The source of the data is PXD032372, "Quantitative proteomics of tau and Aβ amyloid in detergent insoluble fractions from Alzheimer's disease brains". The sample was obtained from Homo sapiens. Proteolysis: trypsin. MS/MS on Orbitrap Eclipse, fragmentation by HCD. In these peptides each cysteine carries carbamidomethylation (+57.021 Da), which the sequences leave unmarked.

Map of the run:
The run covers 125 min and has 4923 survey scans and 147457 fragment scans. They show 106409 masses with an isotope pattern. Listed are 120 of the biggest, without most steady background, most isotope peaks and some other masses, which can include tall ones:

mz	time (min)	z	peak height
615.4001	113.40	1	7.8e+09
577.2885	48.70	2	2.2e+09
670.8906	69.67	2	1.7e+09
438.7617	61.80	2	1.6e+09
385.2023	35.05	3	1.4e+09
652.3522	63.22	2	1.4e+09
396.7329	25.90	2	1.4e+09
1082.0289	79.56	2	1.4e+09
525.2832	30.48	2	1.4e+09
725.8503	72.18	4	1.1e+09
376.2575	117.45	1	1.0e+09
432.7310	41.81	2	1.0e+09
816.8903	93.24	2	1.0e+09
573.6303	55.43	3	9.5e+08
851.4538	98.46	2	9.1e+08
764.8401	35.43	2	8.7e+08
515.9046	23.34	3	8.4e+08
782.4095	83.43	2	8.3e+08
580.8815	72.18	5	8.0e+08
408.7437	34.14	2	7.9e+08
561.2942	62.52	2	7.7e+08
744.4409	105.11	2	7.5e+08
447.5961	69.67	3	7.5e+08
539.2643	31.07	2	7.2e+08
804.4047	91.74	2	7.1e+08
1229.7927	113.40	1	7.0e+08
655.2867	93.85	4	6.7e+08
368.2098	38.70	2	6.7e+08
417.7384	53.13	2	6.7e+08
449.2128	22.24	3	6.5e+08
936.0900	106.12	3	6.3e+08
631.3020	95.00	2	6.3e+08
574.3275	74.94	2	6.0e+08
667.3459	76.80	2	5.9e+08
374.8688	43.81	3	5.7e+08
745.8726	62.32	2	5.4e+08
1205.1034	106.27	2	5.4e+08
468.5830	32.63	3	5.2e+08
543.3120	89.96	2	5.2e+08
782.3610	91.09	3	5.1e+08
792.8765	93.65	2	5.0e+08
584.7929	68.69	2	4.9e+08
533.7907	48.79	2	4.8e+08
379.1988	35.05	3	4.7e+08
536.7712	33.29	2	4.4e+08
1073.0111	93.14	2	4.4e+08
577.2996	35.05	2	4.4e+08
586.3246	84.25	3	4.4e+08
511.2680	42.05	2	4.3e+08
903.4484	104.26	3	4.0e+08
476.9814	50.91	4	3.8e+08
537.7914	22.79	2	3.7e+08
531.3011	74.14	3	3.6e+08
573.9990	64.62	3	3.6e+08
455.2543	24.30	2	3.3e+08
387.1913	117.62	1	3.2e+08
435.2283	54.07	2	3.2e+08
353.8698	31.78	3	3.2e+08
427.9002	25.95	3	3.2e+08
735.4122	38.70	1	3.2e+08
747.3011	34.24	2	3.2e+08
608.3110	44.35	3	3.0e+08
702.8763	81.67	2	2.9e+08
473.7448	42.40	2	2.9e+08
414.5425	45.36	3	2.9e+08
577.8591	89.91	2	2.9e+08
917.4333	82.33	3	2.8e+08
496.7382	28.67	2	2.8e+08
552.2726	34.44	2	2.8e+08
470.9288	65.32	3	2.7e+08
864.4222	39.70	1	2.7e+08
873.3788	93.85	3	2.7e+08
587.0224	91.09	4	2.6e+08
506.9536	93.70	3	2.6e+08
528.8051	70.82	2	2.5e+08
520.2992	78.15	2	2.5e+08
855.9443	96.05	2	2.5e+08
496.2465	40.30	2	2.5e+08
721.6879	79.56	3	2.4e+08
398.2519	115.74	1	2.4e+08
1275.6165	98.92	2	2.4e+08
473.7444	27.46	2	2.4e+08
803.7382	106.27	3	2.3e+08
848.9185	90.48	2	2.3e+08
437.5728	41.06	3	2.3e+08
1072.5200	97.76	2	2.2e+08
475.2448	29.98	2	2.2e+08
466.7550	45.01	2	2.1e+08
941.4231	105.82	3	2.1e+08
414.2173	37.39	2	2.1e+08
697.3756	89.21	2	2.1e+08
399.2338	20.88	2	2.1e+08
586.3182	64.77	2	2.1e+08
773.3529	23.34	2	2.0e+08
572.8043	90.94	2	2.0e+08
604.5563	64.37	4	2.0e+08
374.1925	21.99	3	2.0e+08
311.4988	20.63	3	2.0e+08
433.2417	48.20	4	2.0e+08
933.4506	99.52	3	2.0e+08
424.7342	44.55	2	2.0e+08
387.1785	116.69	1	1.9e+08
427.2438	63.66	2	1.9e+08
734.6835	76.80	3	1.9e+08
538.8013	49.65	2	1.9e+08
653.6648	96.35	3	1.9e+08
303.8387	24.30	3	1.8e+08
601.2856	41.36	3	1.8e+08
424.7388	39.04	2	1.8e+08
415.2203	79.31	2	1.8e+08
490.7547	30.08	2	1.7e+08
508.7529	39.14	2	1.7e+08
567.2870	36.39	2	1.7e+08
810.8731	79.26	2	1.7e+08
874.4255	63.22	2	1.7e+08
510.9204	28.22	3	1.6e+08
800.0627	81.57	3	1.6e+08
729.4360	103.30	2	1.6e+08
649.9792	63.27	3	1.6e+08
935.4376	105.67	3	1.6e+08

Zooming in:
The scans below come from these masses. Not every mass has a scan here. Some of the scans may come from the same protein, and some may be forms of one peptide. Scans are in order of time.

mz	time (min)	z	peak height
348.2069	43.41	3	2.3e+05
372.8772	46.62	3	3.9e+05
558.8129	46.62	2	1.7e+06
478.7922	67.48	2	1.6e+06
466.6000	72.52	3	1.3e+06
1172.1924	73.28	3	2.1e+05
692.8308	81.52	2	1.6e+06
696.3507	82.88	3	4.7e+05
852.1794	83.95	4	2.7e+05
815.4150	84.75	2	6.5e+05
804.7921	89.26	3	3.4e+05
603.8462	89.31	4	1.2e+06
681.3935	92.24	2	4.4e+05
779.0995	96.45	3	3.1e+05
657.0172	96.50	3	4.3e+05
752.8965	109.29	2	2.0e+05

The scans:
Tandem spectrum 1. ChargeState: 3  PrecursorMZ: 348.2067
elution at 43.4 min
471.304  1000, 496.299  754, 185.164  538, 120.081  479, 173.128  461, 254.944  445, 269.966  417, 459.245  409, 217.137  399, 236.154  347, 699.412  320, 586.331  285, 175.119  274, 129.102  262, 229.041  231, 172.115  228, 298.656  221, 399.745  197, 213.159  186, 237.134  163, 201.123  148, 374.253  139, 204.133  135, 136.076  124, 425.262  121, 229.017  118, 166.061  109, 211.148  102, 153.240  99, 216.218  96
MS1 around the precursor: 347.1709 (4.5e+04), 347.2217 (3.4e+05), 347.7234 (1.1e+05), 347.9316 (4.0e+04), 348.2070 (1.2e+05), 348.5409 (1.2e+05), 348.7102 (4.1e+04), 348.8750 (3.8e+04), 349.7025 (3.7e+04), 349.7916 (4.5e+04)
Proposed peptide: MLVIDPAKR
Match confidence: 99%
Explained peaks: y1 = 175.12 | a2 = 217.14 | y4(2+) = 236.15 | y3 = 374.25 | y7(2+) = 399.75 | y4 = 471.30 | y5 = 586.33 | y6 = 699.41

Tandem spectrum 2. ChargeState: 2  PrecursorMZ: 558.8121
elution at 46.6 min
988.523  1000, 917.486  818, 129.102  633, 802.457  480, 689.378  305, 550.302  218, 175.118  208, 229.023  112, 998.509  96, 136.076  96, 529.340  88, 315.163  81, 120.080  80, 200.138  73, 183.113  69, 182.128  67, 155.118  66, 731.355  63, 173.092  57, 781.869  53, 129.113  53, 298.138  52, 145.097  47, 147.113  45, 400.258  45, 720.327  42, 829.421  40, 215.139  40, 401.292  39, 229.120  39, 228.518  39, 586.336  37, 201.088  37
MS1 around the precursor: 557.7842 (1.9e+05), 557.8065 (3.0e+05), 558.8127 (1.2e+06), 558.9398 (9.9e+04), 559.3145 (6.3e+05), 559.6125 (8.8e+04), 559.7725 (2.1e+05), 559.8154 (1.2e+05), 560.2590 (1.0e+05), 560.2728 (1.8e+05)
Proposed peptide: KADLCQLIR
Match confidence: 99%
Explained peaks: imm. R = 129.11 | y1 = 175.12 | b2-H2O = 182.13 | b2-NH3 = 183.11 | b2 = 200.14 | b3-NH3 = 298.14 | b3 = 315.16 | y3 = 401.29 | y4 = 529.34 | prec-NH3(2+) = 550.30 | y5 = 689.38 | y6 = 802.46 | b7 = 829.42 | y7 = 917.49 | y8 = 988.52

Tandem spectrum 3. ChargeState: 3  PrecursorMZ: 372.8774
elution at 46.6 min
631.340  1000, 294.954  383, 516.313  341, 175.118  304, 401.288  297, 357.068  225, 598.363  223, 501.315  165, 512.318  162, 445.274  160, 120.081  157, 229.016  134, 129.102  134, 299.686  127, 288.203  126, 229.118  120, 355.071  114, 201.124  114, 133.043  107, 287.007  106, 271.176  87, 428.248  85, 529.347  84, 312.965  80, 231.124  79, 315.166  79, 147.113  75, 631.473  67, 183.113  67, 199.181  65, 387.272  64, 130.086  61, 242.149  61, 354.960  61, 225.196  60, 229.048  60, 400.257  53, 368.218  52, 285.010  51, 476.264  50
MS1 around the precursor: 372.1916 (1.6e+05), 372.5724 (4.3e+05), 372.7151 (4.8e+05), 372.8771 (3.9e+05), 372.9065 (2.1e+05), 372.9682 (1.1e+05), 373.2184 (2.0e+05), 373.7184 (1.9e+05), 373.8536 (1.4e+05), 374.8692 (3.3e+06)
The same neutral mass as scan 2, at another charge and at about the same time. Shared peaks include that scan's b3, y1, y3 and y4.
Proposed peptide: KADLCQLIR
Match confidence: 99%
Explained peaks: imm. C(cam) = 133.04 | y1 = 175.12 | b2-NH3 = 183.11 | y2-NH3 = 271.18 | y2 = 288.20 | b3 = 315.17 | a4 = 400.26 | y3 = 401.29 | b4 = 428.25 | y4-NH3 = 512.32 | y4 = 529.35

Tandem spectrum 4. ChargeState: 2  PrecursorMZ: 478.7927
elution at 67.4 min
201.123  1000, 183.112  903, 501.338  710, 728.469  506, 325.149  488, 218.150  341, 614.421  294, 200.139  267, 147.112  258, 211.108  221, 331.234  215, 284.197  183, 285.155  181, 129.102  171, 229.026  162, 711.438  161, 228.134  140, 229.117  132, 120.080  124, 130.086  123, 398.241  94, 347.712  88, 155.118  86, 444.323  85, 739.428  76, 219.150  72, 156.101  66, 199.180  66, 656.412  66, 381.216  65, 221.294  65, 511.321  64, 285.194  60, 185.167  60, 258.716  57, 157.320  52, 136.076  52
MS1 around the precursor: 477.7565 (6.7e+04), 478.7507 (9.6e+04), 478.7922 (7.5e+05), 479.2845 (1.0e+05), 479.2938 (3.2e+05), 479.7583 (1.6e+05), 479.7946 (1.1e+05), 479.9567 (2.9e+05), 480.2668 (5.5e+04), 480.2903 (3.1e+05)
Proposed peptide: EVNLGLLAK
Match confidence: 99%
Explained peaks: y1-H2O = 129.10 | y1-NH3 = 130.09 | y1 = 147.11 | y2-H2O = 200.14 | a2 = 201.12 | b2-H2O = 211.11 | y2 = 218.15 | int. NL = 228.13 | b2 = 229.12 | int. LGL = 284.20 | int. NLG = 285.16 | b3-H2O = 325.15 | y3 = 331.23 | int. NLGL = 398.24 | y4 = 444.32 | y5 = 501.34 | y6 = 614.42 | y7-NH3 = 711.44 | y7 = 728.47 | b7 = 739.43

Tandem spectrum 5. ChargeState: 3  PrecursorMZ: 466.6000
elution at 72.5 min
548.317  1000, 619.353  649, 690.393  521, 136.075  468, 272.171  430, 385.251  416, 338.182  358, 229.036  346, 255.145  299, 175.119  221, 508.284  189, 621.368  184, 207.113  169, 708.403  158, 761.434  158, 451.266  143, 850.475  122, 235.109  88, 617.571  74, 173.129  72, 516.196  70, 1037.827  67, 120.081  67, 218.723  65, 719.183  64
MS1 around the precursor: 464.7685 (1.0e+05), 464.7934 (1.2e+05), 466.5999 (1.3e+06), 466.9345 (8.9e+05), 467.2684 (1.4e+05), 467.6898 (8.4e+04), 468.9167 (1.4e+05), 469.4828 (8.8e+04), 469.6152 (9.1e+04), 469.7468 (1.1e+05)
Proposed peptide: SLHIGLSAAYLPR
Match confidence: 99%
Explained peaks: imm. Y = 136.08 | a2 = 173.13 | y1 = 175.12 | int. AY-CO = 207.11 | int. AY = 235.11 | y2-NH3 = 255.15 | y2 = 272.17 | b3 = 338.18 | y3 = 385.25 | b4 = 451.27 | b5 = 508.28 | y4 = 548.32 | y5 = 619.35 | b6 = 621.37 | y6 = 690.39 | b7 = 708.40 | b8-H2O = 761.43 | b9 = 850.48

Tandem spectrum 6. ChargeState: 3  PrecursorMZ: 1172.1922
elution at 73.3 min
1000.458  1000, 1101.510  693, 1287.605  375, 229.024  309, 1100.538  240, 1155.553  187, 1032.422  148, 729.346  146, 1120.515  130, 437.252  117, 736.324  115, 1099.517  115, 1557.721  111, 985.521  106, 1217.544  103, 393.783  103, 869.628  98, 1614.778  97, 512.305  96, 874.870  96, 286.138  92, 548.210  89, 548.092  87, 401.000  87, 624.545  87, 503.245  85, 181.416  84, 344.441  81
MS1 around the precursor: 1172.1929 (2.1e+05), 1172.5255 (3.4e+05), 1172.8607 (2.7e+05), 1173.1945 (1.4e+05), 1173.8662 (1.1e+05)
Proposed peptide: GVELIKDTEDPDDEGEGEEGLSVTPSSPEGDSPK
Match confidence: 90%
Explained peaks: b3 = 286.14 | y5 = 503.25 | b5 = 512.31 | y7 = 729.35 | b9 = 985.52 | y10 = 1000.46 | b10 = 1100.54 | y11 = 1101.51 | y13 = 1287.61

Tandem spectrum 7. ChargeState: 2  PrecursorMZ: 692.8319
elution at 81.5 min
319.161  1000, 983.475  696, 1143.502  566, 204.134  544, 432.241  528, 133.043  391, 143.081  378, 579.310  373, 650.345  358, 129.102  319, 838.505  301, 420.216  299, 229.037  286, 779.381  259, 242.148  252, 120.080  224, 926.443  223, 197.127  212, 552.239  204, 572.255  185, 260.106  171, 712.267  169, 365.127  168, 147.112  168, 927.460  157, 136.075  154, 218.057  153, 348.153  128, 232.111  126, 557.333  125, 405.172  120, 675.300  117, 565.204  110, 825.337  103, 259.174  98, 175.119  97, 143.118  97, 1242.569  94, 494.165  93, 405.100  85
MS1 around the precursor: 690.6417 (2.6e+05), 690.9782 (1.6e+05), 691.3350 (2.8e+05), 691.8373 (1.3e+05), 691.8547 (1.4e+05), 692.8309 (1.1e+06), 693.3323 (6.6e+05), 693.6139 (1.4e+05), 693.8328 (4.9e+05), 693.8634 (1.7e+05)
Proposed peptide: AAVCGFEAFIN[Deamidated]GK
Match confidence: 99%
Explained peaks: imm. F = 120.08 | y1-H2O = 129.10 | imm. C(cam) = 133.04 | b2 = 143.08 | y1 = 147.11 | y2 = 204.13 | int. CG = 218.06 | int. VC-CO = 232.11 | b3 = 242.15 | int. VC = 260.11 | y3 = 319.16 | int. FEA = 348.15 | int. CGF = 365.13 | int. GFEA = 405.17 | y4 = 432.24 | int. CGFE = 494.17 | y10(2+) = 572.26 | y5 = 579.31 | y6 = 650.35 | y7 = 779.38 | y8 = 926.44 | y9 = 983.48 | y10 = 1143.50 | y11 = 1242.57

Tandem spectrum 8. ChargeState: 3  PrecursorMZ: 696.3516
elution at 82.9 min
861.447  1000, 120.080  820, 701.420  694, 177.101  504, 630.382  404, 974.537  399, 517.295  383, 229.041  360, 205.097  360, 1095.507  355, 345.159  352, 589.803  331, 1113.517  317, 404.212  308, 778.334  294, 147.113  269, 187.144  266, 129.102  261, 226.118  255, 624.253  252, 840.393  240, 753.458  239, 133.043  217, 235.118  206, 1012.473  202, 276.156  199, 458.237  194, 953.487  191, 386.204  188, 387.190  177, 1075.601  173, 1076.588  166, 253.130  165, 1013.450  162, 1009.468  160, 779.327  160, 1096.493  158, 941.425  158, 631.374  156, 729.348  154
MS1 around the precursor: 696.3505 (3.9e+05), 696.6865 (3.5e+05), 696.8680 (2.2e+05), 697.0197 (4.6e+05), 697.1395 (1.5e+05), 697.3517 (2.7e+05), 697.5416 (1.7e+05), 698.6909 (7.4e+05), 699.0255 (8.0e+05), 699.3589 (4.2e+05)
Proposed peptide: GFIPHCTQATLCALIQEK
Match confidence: 99%
Explained peaks: imm. F = 120.08 | y1-H2O = 129.10 | imm. C(cam) = 133.04 | y1 = 147.11 | a2 = 177.10 | b2 = 205.10 | int. PH = 235.12 | y2 = 276.16 | int. LCA = 345.16 | y3-H2O = 386.20 | y3-NH3 = 387.19 | y3 = 404.21 | y4 = 517.30 | int. PHCTQ = 624.25 | y5 = 630.38 | y6 = 701.42 | b13(2+) = 729.35 | y7 = 861.45 | b8 = 941.43 | y8 = 974.54 | b9 = 1012.47 | y9 = 1075.60 | b10-H2O = 1095.51 | b10-NH3 = 1096.49 | b10 = 1113.52

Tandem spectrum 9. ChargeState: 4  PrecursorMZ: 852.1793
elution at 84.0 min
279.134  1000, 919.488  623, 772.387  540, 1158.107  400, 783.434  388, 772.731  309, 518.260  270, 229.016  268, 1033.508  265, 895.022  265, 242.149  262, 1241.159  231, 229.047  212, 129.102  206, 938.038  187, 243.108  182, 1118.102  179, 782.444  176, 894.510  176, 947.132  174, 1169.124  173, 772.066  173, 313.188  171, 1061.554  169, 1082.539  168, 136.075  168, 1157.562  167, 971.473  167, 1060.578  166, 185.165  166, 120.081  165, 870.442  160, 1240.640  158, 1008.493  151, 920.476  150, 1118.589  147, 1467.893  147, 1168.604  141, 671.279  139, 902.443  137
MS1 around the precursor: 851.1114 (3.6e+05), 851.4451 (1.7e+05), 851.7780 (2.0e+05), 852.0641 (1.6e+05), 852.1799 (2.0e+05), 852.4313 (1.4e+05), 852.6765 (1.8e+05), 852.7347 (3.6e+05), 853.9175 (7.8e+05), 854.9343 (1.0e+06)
Proposed peptide: AAVAAGGAGGGGEGSTDGGMSPSHPLGILTDRDLILK
Match confidence: 90%
Explained peaks: y1-H2O = 129.10 | b3 = 242.15 | b4 = 313.19 | y25(3+) = 870.44 | y16(2+) = 894.51 | y17(2+) = 938.04 | y20(2+) = 1060.58 | y21(2+) = 1118.10 | y22(2+) = 1168.60 | y24(2+) = 1240.64

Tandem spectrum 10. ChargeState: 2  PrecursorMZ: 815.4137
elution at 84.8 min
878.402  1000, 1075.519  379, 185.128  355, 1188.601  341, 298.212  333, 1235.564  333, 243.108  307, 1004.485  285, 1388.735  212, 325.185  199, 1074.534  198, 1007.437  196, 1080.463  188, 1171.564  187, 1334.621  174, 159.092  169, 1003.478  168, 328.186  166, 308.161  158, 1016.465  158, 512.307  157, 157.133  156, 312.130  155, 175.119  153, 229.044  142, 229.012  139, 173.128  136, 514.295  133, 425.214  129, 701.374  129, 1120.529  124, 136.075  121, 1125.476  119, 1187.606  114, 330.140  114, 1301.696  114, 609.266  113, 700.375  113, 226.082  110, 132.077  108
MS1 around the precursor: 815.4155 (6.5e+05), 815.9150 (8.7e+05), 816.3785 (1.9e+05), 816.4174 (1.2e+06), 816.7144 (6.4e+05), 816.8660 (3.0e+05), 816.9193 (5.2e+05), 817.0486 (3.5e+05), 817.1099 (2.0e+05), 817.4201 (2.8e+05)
Proposed peptide: NQSLLASSEWPELR
Match confidence: 99%
Explained peaks: imm. W = 159.09 | y1 = 175.12 | b2-NH3 = 226.08 | b2 = 243.11 | int. LLA = 298.21 | b3-H2O = 312.13 | b3 = 330.14 | b4-H2O = 425.21 | y4 = 514.30 | y5 = 700.38 | y8 = 1003.48 | y9 = 1074.53 | y10 = 1187.61

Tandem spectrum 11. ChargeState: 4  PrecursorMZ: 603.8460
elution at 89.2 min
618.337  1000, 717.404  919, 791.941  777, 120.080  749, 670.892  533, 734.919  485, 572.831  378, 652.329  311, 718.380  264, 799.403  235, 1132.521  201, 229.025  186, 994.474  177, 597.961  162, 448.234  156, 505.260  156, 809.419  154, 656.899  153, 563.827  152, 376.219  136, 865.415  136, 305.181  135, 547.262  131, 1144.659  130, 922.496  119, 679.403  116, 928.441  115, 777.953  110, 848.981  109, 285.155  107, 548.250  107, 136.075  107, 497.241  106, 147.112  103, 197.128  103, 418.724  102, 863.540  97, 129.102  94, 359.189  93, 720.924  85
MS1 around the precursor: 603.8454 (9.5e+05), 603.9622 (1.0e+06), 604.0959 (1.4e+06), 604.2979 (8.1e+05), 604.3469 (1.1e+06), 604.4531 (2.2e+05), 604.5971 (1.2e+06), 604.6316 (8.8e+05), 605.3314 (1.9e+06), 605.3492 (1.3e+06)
Proposed peptide: LGNVRPLLHGSPVQNIVGILCR
Match confidence: 90%
Explained peaks: int. PV = 197.13 | b3 = 285.16 | y3 = 448.23 | b11-H2O(2+) = 563.83 | b11(2+) = 572.83 | y5 = 618.34 | b13(2+) = 670.89 | y6 = 717.40 | b14(2+) = 734.92 | b15(2+) = 791.94 | b8 = 863.54 | b11 = 1144.66
Probable co-eluting peptide: QLADHLGFEFFEASAK, charge 3, m/z 603.96; its peaks: y1 = 147.11 | y3 = 305.18 | y4 = 376.22 | y5 = 505.26 | y6 = 652.33 | y8 = 928.44 | y10 = 1132.52

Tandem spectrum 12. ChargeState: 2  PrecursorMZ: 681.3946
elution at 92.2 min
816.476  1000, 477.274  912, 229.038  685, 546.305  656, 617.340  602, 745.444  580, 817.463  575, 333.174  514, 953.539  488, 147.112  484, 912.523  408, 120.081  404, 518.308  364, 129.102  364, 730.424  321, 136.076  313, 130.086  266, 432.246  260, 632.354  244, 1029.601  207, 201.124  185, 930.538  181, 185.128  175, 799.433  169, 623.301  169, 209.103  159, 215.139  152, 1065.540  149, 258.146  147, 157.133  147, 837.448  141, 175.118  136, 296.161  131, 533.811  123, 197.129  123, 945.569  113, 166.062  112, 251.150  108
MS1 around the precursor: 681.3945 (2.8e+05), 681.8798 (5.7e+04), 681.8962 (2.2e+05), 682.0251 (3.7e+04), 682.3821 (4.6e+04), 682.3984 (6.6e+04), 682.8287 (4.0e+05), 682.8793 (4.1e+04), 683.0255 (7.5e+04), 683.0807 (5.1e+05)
Proposed peptide: [Gln->pyro-Glu]-QIALHALSLVGEK
Match confidence: 99%
Explained peaks: y1-H2O = 129.10 | y1-NH3 = 130.09 | y1 = 147.11 | int. IA-CO = 157.13 | int. IA = 185.13 | a2 = 197.13 | int. LS = 201.12 | int. HA = 209.10 | int. LH = 251.15 | y2-H2O = 258.15 | b3 = 296.16 | y3 = 333.17 | y4 = 432.25 | y9(2+) = 477.27 | a5 = 518.31 | y10(2+) = 533.81 | b5 = 546.31 | b6 = 617.34 | y6 = 632.35 | b7 = 730.42 | y7 = 745.44 | b8-H2O = 799.43 | y8 = 816.48 | b8 = 817.46 | b9-H2O = 912.52 | b9 = 930.54 | y9 = 953.54 | b10 = 1029.60

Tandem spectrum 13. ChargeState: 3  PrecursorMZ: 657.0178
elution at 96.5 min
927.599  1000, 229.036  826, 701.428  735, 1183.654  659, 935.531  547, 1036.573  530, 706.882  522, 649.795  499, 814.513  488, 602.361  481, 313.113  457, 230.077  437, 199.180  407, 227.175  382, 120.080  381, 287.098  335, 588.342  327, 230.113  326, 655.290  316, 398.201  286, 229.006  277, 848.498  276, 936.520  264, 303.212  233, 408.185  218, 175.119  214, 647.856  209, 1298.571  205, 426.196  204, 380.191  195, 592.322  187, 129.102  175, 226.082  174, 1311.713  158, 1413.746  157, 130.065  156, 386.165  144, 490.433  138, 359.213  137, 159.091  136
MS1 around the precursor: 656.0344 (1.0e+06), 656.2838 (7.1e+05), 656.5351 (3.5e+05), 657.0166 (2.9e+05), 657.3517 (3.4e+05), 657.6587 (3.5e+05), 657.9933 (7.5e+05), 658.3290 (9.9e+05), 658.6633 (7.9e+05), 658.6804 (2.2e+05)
Proposed peptide: ENSLITQFTSFVAVEKR
Match confidence: 99%
Explained peaks: imm. F = 120.08 | y1 = 175.12 | int. LI-CO = 199.18 | b2-H2O = 226.08 | int. LI = 227.18 | int. TQ = 230.11 | y2 = 303.21 | b3-H2O = 313.11 | b4-H2O = 426.20 | y10(2+) = 592.32 | y5 = 602.36 | y6 = 701.43 | y12(2+) = 706.88 | y7 = 848.50 | y8 = 935.53 | y9 = 1036.57 | y10 = 1183.65 | y11 = 1311.71
Probable co-eluting peptide: NDGVLLLQALTR, charge 2, m/z 656.88; its peaks: b2 = 230.08 | b3 = 287.10 | b4 = 386.17 | y5 = 588.34 | y7 = 814.51 | y8 = 927.60

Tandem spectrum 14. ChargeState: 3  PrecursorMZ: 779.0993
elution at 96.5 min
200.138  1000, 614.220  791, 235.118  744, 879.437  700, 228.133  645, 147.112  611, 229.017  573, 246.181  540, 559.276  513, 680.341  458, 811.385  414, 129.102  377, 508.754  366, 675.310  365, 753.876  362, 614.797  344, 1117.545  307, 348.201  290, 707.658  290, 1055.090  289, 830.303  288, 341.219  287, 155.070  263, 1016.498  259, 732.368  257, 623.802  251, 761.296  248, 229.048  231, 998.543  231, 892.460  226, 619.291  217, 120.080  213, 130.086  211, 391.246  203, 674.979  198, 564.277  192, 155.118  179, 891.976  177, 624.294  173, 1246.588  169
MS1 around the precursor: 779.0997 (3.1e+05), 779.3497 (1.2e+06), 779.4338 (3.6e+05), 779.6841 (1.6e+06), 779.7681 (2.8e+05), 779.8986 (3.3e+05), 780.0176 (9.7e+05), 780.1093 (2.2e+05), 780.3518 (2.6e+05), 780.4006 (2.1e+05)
Proposed peptide: NILLVSDGHLQDESLTLQLVK
Match confidence: 90%
Explained peaks: y1-H2O = 129.10 | y1-NH3 = 130.09 | y1 = 147.11 | a2 = 200.14 | b2 = 228.13 | y2 = 246.18 | b3 = 341.22 | y16(2+) = 891.98

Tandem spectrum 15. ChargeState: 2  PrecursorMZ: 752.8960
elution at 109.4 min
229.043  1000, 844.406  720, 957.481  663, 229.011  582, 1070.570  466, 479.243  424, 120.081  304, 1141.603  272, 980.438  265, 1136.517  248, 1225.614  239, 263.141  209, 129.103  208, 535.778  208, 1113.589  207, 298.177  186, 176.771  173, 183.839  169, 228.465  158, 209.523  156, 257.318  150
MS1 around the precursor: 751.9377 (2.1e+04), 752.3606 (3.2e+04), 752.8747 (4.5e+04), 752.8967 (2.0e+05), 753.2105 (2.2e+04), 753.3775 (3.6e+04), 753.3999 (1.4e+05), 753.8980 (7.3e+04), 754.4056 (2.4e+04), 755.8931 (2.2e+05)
Proposed peptide: GRECLLDLIATML
Match confidence: 90%
Explained peaks: y2 = 263.14 | b8(2+) = 479.24 | b9(2+) = 535.78 | b7 = 844.41 | b8 = 957.48 | b9 = 1070.57 | b10 = 1141.60 | b11-NH3 = 1225.61

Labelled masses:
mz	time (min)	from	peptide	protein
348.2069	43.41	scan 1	MLVIDPAKR	MAPK10
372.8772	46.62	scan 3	KADLCQLIR	PARP4
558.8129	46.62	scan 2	KADLCQLIR	PARP4
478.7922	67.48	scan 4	EVNLGLLAK	PARP4
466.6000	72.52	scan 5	SLHIGLSAAYLPR	PARP4
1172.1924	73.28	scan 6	GVELIKDTEDPDDEGEGEEGLSVTPSSPEGDSPK	PPP1R3F
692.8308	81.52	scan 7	AAVCGFEAFIN[Deamidated]GK	PARP4
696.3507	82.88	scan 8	GFIPHCTQATLCALIQEK	PARP4
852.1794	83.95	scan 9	AAVAAGGAGGGGEGSTDGGMSPSHPLGILTDRDLILK	PPP1R3F
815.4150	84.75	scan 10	NQSLLASSEWPELR	PARP4
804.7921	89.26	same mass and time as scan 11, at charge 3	LGNVRPLLHGSPVQNIVGILCR	PARP4
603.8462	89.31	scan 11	LGNVRPLLHGSPVQNIVGILCR	PARP4
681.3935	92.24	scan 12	[Gln->pyro-Glu]-QIALHALSLVGEK	PARP4
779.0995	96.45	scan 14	NILLVSDGHLQDESLTLQLVK	PARP4
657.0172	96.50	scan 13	ENSLITQFTSFVAVEKR	PARP4
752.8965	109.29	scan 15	GRECLLDLIATML	PARP4

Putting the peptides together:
- Scans 2, 3, 4, 5, 7, 8, 10, 11, 12, 13, 14 and 15: 11 peptides of Protein mono-ADP-ribosyltransferase PARP4 (PARP4, Q9UKK3). These scans cover residues 337-354, 430-451, 665-677, 830-842, 897-909, 971-991, 1088-1105, 1165-1181, 1221-1234 and 1619-1631 of its 1724 residues.
- Scans 6 and 9: 2 peptides of Protein phosphatase 1 regulatory subunit 3F (PPP1R3F, Q6ZSY5). These scans cover residues 501-537 and 563-596 of its 799 residues.